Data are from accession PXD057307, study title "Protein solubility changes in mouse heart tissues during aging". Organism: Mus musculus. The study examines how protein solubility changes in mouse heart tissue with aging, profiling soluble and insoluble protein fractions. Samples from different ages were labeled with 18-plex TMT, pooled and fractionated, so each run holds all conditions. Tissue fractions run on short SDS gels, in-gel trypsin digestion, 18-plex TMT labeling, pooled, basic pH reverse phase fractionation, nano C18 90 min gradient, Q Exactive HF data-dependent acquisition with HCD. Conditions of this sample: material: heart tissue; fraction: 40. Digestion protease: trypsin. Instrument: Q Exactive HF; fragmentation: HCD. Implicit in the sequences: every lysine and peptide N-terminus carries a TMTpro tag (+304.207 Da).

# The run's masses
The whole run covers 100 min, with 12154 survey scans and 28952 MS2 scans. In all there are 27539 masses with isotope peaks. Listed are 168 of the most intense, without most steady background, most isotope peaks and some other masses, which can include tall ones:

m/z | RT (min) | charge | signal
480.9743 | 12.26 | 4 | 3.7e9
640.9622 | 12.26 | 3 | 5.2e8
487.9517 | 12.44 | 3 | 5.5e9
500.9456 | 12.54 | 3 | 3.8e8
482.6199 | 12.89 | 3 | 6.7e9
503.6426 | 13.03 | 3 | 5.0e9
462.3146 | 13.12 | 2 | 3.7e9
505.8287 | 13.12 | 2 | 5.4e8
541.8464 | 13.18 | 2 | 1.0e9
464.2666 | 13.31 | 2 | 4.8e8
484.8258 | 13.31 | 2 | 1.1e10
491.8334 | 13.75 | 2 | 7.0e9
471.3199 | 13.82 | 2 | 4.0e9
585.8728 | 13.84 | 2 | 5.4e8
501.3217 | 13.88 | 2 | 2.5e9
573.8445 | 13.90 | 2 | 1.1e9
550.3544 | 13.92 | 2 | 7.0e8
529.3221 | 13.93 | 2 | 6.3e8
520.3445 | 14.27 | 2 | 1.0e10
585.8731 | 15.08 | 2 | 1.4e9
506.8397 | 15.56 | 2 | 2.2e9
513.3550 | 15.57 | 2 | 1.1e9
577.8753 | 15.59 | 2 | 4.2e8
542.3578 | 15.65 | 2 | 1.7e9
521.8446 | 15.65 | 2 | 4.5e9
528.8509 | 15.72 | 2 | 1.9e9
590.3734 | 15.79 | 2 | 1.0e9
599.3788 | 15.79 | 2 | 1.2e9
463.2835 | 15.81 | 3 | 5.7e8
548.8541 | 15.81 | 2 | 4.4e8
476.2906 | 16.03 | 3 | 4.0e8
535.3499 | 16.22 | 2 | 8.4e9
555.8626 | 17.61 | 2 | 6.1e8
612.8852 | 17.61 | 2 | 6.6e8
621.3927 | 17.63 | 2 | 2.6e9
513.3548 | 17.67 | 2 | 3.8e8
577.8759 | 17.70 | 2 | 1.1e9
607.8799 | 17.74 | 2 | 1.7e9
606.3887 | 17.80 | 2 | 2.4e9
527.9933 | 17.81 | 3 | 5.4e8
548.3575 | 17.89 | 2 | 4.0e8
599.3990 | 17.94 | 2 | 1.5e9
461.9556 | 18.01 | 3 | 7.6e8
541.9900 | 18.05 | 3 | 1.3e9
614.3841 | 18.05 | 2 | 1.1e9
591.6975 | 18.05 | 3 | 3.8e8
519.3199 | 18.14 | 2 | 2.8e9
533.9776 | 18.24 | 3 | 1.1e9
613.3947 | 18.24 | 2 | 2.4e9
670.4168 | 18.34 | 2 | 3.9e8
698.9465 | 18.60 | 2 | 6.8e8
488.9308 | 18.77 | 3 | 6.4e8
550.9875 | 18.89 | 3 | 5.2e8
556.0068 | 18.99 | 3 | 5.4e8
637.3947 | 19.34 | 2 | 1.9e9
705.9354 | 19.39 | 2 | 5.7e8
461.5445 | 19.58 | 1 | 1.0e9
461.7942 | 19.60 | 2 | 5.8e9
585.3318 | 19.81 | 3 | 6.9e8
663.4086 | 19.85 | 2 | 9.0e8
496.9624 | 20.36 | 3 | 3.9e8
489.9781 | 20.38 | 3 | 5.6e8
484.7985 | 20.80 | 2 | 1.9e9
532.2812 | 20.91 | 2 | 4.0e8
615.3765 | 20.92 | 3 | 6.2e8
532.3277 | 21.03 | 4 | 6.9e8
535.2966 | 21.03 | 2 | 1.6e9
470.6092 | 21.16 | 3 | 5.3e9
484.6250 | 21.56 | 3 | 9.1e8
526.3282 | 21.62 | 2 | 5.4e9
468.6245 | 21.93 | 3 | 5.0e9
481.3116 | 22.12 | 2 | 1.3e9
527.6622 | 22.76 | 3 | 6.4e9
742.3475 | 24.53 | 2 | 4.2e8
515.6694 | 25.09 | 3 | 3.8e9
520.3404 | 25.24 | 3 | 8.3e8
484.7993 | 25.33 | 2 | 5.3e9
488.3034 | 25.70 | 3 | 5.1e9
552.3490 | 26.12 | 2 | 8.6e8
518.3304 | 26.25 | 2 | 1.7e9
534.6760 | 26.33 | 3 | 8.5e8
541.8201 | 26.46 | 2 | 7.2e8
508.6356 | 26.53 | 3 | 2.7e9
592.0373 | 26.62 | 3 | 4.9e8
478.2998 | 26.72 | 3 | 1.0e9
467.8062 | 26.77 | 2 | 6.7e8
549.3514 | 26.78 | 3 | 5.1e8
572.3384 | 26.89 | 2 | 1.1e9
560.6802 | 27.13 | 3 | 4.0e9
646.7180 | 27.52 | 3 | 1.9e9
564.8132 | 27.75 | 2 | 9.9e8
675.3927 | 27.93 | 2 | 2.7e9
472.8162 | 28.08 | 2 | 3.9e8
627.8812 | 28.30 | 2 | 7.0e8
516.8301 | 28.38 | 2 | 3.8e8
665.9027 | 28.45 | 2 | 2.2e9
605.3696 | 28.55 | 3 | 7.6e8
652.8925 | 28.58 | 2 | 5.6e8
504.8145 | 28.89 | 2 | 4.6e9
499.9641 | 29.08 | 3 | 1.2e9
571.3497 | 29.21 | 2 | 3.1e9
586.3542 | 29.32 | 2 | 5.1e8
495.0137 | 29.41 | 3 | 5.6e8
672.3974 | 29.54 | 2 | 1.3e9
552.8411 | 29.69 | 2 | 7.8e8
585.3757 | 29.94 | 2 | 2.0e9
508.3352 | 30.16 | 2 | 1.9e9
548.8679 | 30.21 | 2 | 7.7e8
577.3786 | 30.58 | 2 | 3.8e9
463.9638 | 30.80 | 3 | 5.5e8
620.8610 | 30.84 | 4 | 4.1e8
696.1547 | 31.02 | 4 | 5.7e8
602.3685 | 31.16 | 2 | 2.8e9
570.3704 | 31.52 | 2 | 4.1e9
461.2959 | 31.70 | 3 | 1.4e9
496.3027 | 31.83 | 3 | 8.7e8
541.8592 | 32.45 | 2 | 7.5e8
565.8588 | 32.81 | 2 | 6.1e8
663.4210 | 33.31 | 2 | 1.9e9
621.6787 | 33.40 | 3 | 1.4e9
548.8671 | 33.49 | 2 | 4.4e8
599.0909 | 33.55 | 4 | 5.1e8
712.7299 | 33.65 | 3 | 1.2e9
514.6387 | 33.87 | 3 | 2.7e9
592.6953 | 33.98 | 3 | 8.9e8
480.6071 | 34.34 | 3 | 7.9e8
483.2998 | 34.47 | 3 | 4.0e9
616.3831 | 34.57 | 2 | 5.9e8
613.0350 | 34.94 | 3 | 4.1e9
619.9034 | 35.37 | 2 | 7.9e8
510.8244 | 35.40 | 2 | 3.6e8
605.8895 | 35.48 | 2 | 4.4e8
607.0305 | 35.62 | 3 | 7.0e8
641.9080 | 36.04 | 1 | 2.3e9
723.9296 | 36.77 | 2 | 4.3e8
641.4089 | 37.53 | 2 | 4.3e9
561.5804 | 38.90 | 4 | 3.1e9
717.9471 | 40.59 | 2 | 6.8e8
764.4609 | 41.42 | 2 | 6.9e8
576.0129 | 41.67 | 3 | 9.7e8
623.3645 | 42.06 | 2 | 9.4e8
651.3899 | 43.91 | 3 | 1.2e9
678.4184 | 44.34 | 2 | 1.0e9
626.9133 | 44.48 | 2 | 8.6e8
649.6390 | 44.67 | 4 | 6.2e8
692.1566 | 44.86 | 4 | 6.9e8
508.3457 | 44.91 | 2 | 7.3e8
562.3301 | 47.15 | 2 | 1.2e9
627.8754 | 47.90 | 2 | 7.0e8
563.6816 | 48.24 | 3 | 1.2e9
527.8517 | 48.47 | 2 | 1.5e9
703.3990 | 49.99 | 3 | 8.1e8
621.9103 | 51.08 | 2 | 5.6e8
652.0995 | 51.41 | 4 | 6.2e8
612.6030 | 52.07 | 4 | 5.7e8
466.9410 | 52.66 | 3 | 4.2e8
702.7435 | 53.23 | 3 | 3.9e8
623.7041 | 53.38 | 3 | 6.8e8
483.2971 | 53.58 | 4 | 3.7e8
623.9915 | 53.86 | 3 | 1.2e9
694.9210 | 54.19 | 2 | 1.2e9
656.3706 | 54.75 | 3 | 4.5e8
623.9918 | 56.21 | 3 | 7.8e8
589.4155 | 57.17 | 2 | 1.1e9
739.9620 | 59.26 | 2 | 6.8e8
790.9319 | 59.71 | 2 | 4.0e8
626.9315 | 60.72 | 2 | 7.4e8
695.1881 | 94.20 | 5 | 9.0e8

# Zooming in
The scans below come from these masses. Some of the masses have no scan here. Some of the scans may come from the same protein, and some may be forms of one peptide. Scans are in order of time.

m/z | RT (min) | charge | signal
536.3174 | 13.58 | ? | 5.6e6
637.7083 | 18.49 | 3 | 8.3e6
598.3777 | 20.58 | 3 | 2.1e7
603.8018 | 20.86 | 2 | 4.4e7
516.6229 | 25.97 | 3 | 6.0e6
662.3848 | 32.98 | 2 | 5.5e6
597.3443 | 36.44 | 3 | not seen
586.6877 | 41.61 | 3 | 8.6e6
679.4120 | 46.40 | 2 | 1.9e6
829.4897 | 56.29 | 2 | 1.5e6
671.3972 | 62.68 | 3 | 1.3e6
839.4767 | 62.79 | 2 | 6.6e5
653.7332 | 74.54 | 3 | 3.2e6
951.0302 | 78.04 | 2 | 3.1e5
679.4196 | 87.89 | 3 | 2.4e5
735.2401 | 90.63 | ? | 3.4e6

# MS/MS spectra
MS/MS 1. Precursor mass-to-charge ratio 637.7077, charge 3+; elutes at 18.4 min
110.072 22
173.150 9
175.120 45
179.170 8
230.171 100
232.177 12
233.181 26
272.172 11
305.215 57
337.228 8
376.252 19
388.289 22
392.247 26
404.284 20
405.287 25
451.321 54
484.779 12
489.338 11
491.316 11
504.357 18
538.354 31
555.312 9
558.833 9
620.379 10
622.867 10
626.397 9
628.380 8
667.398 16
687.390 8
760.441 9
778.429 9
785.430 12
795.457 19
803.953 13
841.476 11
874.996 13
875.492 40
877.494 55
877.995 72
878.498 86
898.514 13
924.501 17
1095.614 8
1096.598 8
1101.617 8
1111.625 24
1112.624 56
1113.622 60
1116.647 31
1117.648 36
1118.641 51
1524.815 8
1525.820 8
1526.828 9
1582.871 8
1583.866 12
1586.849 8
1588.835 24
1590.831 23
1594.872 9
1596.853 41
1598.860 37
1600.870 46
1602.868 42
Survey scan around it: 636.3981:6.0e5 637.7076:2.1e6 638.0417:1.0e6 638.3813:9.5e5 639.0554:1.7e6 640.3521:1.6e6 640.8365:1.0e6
Annotated peaks: y1 +K 451.321, y2 +S 538.354, y3 +E 667.398, y4 +Q 795.457, y5 +E 924.501, y7(2+) +YK 760.441, b1 +S 392.247, b2 +Y 555.312, b4(2+) +KE 558.833, b5(2+) +Q 622.867, b6(2+) +E 687.390, y4-NH3 778.429, tag ion 305.215
Assignment: SYKEQESK
Probability: 99%

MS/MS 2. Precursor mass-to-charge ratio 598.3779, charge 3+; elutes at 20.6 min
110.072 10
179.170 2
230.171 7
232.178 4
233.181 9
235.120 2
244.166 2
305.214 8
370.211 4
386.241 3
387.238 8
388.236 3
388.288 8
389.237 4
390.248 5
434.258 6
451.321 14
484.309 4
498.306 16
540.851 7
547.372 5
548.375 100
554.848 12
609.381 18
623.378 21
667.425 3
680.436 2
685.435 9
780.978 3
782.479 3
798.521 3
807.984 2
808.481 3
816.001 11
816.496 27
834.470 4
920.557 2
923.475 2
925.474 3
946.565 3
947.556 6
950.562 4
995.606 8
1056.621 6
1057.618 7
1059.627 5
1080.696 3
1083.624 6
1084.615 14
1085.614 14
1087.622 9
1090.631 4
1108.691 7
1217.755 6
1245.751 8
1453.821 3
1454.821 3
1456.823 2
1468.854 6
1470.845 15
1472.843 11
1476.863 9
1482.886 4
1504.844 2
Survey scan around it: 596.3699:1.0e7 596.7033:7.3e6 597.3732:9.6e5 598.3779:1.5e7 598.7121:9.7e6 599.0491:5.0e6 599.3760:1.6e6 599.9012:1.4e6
Annotated peaks: y1 +K 451.321, y2 +P 548.375, y3 +H 685.435, y4 +L 798.521, y6(2+) +KE 680.436, b1 +E 434.258, b3 +KE 995.606, b3(2+) 498.306, b4 +L 1108.691, b4(2+) 554.848, b5 +H 1245.751, b5(2+) 623.378, y3-H2O 667.425, a4 1080.696, a5 1217.755, internal HP 235.120, imm(H) 110.072, tag ion 305.214
Assignment: EKELHPK
Probability: 99%

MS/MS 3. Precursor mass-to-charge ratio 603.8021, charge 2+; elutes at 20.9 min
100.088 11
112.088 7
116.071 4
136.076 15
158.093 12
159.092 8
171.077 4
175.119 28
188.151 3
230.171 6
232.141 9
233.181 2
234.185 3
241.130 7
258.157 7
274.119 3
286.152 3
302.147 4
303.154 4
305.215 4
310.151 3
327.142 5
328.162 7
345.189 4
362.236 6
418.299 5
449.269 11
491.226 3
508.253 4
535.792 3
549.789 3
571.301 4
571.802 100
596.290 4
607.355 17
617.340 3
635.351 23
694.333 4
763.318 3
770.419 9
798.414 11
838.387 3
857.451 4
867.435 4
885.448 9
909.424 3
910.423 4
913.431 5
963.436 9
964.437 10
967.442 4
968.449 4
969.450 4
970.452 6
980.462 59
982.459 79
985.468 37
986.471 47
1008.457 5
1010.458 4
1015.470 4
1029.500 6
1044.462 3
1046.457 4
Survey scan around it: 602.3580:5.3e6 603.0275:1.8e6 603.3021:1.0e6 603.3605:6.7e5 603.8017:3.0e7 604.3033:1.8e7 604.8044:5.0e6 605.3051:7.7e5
Annotated peaks: y1 +R 175.119, b1 +G 362.236, b2 +S 449.269, b3 +W 635.351, b4 +Y 798.414, b5 +S 885.448, y1-NH3 158.093, y2-CH4SO 258.157, y3-CH4SO 345.189, y4-CH4SO 508.253, y5-CH4SO 694.333, b3-H2O 617.340, b5-H2O 867.435, a3 607.355, a4 770.419, a5 857.451, prec-CH4SO(2+) 571.802, imm(R-NH3) 112.088, imm(Y) 136.076, imm(W) 159.092, tag ion 305.215
Assignment: GSWYSM[+15.9949]R
Probability: 99%

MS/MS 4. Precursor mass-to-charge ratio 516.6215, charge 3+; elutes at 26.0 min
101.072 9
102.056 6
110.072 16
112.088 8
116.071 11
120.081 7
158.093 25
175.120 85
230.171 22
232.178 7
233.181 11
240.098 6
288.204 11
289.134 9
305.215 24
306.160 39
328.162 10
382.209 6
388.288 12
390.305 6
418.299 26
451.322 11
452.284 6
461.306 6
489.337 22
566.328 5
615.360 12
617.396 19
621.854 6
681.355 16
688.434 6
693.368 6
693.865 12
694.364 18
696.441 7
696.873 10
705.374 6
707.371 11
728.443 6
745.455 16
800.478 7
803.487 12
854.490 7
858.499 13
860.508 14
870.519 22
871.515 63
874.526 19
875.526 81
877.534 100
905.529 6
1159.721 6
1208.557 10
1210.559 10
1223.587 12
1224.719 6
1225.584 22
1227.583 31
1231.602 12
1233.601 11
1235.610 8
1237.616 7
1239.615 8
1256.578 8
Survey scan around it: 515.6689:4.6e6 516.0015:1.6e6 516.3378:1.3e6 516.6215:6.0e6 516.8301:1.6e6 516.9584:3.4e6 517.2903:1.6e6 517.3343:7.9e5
Annotated peaks: y1 +R 175.120, y2 +M 306.160, b1 +F 452.284, b2 +N 566.328, b3 +D 681.355, b5(2+) +KE 621.854, y1-NH3 158.093, y2-NH3 289.134, imm(E) 102.056, imm(R-NH3) 112.088, imm(F) 120.081, tag ion 305.215
Assignment: FNDKEMR
Probability: 95%

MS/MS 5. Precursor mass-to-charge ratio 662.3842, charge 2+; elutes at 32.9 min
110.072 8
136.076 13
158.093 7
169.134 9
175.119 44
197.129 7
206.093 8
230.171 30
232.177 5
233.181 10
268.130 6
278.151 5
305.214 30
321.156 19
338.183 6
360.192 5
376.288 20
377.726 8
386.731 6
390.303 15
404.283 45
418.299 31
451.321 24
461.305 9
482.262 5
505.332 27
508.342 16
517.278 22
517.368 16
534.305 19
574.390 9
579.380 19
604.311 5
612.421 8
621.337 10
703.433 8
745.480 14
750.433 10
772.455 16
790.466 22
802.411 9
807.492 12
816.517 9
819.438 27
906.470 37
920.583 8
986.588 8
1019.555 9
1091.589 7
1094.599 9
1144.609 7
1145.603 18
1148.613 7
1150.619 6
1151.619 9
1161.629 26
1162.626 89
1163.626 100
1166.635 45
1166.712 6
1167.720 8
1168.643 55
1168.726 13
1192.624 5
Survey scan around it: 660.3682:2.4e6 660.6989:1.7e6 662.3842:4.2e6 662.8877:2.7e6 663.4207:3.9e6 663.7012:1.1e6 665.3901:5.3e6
Annotated peaks: y1 +R 175.119, y2 +Y 338.183, y4 +PV 534.305, y5 +S 621.337, y7 +PT 819.438, y8 +S 906.470, b1 +L 418.299, b2 +S 505.332, b4 +PT 703.433, b5 +S 790.466, b7 +PV 986.588, y1-NH3 158.093, y2-NH3 321.156, y4-NH3 517.278, y5-NH3 604.311, y7-NH3 802.411, b5-H2O 772.455, a1 390.303, a3 574.390, internal PVY 360.192, internal PTSPV 482.262, imm(Y) 136.076, tag ion 305.214
Assignment: LSPTSPVYR
Probability: 99%

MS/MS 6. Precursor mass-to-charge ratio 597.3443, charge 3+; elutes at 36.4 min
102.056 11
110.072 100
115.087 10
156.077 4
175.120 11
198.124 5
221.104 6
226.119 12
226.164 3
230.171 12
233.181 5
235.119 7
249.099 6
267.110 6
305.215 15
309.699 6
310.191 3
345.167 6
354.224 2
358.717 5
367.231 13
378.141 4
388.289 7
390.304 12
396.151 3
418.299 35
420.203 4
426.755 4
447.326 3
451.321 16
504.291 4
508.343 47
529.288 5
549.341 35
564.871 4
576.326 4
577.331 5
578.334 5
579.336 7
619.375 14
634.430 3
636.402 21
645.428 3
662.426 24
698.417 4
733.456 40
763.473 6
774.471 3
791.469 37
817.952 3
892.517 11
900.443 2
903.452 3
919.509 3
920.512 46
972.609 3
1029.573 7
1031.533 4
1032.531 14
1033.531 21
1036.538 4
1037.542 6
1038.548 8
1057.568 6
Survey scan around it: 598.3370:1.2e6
Annotated peaks: y1 +K 451.321, y1(2+) 226.164, y2 +G 508.343, y3 +Q 636.402, y4 +P 733.456, y4(2+) 367.231, b1 +I 418.299, b2 +M 549.341, b3 +L 662.426, b4 +E 791.469, b5 +E 920.512, b6 +H 1057.568, b6(2+) 529.288, y3-NH3 619.375, y3-NH3(2+) 310.191, y4-NH3(2+) 358.717, a1 390.304, a3 634.430, a4 763.473, a5 892.517, a6 1029.573, internal PQ-CO 198.124, internal PQ 226.119, internal HP 235.119, internal EH-H2O 249.099, internal EH 267.110, internal EEH-H2O 378.141, internal EEH 396.151, internal HPQG 420.203, imm(E) 102.056, imm(H) 110.072, tag ion 305.215
Assignment: IMLEEHPQGK
Probability: 99%

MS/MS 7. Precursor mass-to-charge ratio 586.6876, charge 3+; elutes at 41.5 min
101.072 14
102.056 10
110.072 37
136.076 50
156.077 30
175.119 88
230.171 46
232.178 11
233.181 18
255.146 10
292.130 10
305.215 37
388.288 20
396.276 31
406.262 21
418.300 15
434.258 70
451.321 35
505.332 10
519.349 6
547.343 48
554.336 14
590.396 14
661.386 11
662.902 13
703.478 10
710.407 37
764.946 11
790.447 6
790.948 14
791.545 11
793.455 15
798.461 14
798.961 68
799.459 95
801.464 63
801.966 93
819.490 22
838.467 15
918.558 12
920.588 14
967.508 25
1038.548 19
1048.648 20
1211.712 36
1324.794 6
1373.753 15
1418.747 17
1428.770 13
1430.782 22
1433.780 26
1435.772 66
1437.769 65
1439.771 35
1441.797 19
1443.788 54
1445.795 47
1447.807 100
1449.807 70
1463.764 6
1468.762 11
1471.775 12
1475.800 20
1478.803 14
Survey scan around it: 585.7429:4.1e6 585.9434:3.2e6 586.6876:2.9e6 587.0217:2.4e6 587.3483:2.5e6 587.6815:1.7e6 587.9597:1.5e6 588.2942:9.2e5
Annotated peaks: y1 +R 175.119, y4 +ALK 791.545, y4(2+) 396.276, y5 +E 920.588, y6 +Q 1048.648, y7 +Y 1211.712, y8 +I 1324.794, y8(2+) 662.902, b1 +E 434.258, b2 +I 547.343, b3 +Y 710.407, b4 +Q 838.467, b5 +E 967.508, b6 +A 1038.548, y2-NH3 590.396, y3-NH3 703.478, a1 406.262, a2 519.349, imm(Q) 101.072, imm(E) 102.056, imm(Y) 136.076, tag ion 305.215
Assignment: EIYQEALKR
Probability: 99%

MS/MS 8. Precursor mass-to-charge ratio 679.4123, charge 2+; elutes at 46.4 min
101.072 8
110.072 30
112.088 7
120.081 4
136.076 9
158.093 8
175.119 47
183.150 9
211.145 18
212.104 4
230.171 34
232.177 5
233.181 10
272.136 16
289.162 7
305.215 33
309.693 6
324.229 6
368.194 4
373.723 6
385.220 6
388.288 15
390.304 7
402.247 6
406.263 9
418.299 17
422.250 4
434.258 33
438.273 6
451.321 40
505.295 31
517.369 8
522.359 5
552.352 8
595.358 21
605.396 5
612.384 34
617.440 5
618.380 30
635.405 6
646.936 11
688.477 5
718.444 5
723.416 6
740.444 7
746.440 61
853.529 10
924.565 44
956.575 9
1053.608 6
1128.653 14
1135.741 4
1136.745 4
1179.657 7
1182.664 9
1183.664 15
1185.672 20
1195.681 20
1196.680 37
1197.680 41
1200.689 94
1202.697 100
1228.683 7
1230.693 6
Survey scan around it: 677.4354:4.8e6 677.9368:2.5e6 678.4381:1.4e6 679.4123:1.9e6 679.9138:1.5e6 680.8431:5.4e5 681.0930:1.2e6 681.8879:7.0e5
Annotated peaks: y1 +R 175.119, y2 +N 289.162, y3 +I 402.247, y5 +PL 612.384, y6 +Q 740.444, y7 +L 853.529, y8 +A 924.565, b1 +E 434.258, b2 +A 505.295, b3 +L 618.380, b4 +Q 746.440, b6 +PL 956.575, y1-NH3 158.093, y2-NH3 272.136, y3-NH3 385.220, y5-NH3 595.358, y6-NH3 723.416, a1 406.263, a4 718.444, internal PLI 324.229, internal PLIN 438.273, imm(Q) 101.072, imm(R-NH3) 112.088, tag ion 305.215
Assignment: EALQPLINR
Probability: 99%

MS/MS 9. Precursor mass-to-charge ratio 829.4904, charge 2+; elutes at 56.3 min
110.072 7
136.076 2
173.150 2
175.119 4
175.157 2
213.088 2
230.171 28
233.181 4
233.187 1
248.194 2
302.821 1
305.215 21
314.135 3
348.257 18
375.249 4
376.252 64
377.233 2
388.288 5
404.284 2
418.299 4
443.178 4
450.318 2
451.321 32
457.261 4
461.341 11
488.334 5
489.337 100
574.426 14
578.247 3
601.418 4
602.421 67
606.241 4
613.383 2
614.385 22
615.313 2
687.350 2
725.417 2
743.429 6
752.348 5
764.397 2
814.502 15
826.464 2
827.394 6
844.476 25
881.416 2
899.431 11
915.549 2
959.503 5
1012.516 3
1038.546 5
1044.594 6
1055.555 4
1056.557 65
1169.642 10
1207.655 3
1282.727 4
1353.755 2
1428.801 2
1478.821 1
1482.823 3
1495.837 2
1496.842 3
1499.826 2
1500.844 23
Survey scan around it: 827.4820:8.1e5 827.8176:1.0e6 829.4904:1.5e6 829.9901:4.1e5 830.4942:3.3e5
Annotated peaks: y1 +K 451.321, y2 +Y 614.385, y3 +E 743.429, y4 +T 844.476, y5 +D 959.503, y6 +P 1056.557, y7 +L 1169.642, y8 +L 1282.727, b1 +A 376.252, b2 +L 489.337, b3 +L 602.421, b5 +PD 814.502, b6 +T 915.549, b7 +E 1044.594, b8 +Y 1207.655, y3-H2O 725.417, y4-H2O 826.464, y6-H2O 1038.546, a1 348.257, a2 461.341, a3 574.426, internal PD 213.088, internal PDT 314.135, internal PDTE 443.178, internal PDTEY 606.241, imm(Y) 136.076, tag ion 305.215
Assignment: ALLPDTEYK
Probability: 99%

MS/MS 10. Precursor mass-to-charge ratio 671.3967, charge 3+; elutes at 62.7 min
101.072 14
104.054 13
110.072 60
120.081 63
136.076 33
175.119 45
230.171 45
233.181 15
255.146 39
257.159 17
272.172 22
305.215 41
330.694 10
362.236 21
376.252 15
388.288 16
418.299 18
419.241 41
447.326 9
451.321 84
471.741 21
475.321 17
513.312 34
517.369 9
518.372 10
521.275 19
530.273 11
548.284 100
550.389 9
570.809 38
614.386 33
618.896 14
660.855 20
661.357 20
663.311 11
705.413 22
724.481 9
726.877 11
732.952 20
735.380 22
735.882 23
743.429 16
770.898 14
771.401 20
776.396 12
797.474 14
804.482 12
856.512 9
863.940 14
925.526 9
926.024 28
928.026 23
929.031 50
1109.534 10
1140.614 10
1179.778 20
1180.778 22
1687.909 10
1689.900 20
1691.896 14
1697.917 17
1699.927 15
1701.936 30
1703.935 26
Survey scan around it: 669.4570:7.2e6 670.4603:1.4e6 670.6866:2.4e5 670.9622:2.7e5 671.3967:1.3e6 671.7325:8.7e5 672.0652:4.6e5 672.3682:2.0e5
Annotated peaks: y1 +R 175.119, y2 +P 272.172, y3 +F 419.241, y4 +E 548.284, y5 +D 663.311, y6 +I 776.396, b1 +G 362.236, b2 +L 475.321, b4 +TE 705.413, b5 +V 804.482, b6(2+) +K 618.896, b8(2+) +ID 732.952, b9(2+) +E 797.474, y2-NH3 255.146, y4-H2O 530.273, a2 447.326, imm(F) 120.081, tag ion 305.215
Assignment: GLTEVKIDEFPR
Probability: 99%

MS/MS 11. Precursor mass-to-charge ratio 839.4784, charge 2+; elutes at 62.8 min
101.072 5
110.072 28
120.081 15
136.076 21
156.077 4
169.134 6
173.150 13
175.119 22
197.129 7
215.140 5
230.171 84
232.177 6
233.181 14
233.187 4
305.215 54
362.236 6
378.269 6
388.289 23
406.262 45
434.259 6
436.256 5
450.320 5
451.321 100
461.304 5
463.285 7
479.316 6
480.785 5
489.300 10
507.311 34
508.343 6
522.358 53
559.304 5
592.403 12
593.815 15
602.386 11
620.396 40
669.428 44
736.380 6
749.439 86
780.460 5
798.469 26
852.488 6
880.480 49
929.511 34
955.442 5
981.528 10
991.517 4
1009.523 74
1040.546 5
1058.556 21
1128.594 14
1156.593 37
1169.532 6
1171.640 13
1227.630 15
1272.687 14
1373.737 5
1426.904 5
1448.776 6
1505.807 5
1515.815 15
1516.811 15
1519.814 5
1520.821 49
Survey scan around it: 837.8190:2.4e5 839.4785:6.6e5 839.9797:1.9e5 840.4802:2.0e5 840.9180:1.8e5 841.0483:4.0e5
Annotated peaks: y1 +K 451.321, y2 +A 522.358, y3 +F 669.428, y4 +E 798.469, y5 +M 929.511, y6 +E 1058.556, y7 +L 1171.640, y8 +T 1272.687, b1 +T 406.262, b2 +T 507.311, b3 +L 620.396, b4 +E 749.439, b5 +M 880.480, b6 +E 1009.523, b7 +F 1156.593, b8 +A 1227.630, y4-H2O 780.460, y6-H2O 1040.546, b2-H2O 489.300, b3-H2O 602.386, b6-H2O 991.517, a1 378.269, a2 479.316, a3 592.403, a5 852.488, a6 981.528, a7 1128.594, internal TL-H2O 197.129, internal TL 215.140, imm(F) 120.081, tag ion 305.215
Assignment: TTLEMEFAK
Probability: 99%

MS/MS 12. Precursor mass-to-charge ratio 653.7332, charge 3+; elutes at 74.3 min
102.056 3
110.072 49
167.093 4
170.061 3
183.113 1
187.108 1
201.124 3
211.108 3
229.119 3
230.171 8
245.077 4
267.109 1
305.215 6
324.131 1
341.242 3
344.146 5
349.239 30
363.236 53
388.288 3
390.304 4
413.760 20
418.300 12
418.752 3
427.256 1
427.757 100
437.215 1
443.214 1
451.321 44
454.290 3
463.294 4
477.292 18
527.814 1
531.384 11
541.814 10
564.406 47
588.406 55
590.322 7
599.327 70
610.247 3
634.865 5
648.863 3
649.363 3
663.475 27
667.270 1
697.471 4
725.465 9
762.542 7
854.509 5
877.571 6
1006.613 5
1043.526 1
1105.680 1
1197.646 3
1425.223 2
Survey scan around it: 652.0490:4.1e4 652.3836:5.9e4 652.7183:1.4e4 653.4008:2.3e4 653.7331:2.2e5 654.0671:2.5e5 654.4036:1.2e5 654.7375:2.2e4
Annotated peaks: y1 +K 451.321, y2 +I 564.406, y3 +V 663.475, y4 +V 762.542, y5 +D 877.571, y6 +E 1006.613, y7 +V 1105.680, b1 +L 418.300, b2 +L 531.384, b3 +G 588.406, b4 +H 725.465, b4(2+) 363.236, b5 +E 854.509, b5(2+) 427.757, b6(2+) +V 477.292, b7(2+) +E 541.814, b8 +D 1197.646, b8(2+) 599.327, b9(2+) +V 648.863, b5-H2O(2+) 418.752, b8-H2O(2+) 590.322, a1 390.304, a4 697.471, internal EV-CO 201.124, internal EV-H2O 211.108, internal EV 229.119, internal ED 245.077, internal HE 267.109, internal GHE 324.131, internal VED 344.146, internal DVVI 427.256, internal LGHE 437.215, internal VEDV 443.214, imm(E) 102.056, imm(H) 110.072, tag ion 305.215, b9(2+) 13C 649.363
Assignment: LLGHEVEDVVIK
Probability: 99%

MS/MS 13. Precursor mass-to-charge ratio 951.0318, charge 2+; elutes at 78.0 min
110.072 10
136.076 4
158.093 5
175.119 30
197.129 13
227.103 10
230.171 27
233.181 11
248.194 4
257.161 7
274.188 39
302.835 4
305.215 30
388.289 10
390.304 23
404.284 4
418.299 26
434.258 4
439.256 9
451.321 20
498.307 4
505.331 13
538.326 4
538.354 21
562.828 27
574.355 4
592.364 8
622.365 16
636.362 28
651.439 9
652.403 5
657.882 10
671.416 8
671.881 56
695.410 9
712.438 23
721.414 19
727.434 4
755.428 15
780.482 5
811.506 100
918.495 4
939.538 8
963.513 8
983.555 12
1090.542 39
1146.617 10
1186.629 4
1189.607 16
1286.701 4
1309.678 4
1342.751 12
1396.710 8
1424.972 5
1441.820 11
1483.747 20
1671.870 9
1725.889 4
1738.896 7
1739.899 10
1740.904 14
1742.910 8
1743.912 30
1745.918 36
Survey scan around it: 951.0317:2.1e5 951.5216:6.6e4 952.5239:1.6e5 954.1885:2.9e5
Annotated peaks: y1 +R 175.119, y2 +V 274.188, y6 712.438, y7 +V 811.506, y9 +GD 983.555, y10 +Y 1146.617, y11 +Y 1309.678, y12 +S 1396.710, y13 +S 1483.747, b1 +L 418.299, b2 +S 505.331, b3 +S 592.364, b4 +Y 755.428, b5 +Y 918.495, b7 +GD 1090.542, b8 +V 1189.607, y1-NH3 158.093, y2-NH3 257.161, y4-H2O 498.307, y6-NH3 695.410, b3-H2O 574.355, a1 390.304, a4 727.434, internal VP 197.129, internal PVIE 439.256, internal PVIEV 538.326, imm(Y) 136.076, tag ion 305.215
Assignment: LSSYYGDVPVIEVR
Probability: 90%

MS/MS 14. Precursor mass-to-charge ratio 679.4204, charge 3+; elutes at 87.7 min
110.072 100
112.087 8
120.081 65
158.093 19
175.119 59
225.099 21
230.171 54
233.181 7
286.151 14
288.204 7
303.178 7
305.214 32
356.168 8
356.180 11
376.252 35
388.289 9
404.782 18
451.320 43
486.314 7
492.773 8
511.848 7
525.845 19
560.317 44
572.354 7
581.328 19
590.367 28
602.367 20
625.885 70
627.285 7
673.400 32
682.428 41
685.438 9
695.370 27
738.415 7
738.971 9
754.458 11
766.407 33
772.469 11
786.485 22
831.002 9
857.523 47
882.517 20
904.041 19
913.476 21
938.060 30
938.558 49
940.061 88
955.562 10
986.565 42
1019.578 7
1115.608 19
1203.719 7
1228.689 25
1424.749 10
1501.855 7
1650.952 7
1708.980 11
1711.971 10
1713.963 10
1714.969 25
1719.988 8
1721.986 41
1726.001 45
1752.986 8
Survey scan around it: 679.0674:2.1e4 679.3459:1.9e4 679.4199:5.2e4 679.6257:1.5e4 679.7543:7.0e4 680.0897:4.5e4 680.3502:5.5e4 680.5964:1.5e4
Annotated peaks: y1 +R 175.119, y3 +GA 303.178, y6 +GSI 560.317, y7 +L 673.400, y8 +I 786.485, y9 +A 857.523, y10 +E 986.565, y11 +E 1115.608, y12 +L 1228.689, y13(2+) +K 831.002, b1 +A 376.252, b2(2+) +K 404.782, b4(2+) +LE 525.845, b5(2+) +E 590.367, b6(2+) +A 625.885, b7(2+) +I 682.428, b8(2+) +L 738.971, y1-NH3 158.093, y3-NH3 286.151, imm(R-NH3) 112.087, tag ion 305.214
Assignment: AKLEEAILGSIGAR
Probability: 99%

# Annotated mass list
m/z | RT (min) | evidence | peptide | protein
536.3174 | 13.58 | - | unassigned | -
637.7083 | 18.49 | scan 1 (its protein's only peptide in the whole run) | SYKEQESK | Polr2b (rests on one peptide)
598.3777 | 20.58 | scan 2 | EKELHPK | Ndufv3
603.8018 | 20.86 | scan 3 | GSWYSM[+15.9949]R | Fgb
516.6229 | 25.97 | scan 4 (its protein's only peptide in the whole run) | FNDKEMR | Agpat5 (rests on one peptide)
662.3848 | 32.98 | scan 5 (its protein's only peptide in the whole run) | LSPTSPVYR | Mtus2 (rests on one peptide)
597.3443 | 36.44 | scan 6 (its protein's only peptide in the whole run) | IMLEEHPQGK | Icam2 (rests on one peptide)
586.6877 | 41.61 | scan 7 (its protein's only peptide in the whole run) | EIYQEALKR | Ttc19 (rests on one peptide)
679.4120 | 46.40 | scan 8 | EALQPLINR | Dock7
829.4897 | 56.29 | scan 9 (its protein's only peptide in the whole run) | ALLPDTEYK | Col14a1 (rests on one peptide)
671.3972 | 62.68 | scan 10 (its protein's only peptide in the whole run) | GLTEVKIDEFPR | Acat2 (rests on one peptide)
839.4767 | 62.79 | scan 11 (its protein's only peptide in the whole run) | TTLEMEFAK | Arhgap45 (rests on one peptide)
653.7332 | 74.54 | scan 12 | LLGHEVEDVVIK | Upf1
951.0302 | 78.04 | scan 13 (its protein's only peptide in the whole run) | LSSYYGDVPVIEVR | Dhx32 (rests on one peptide)
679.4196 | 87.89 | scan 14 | AKLEEAILGSIGAR | Dock7
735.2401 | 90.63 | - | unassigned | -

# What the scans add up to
- Scans 8 and 14: 2 peptides of Dedicator of cytokinesis protein 7 (Dock7, Q8R1A4). These scans cover residues 1393-1406 and 2093-2101 of its 2130 residues.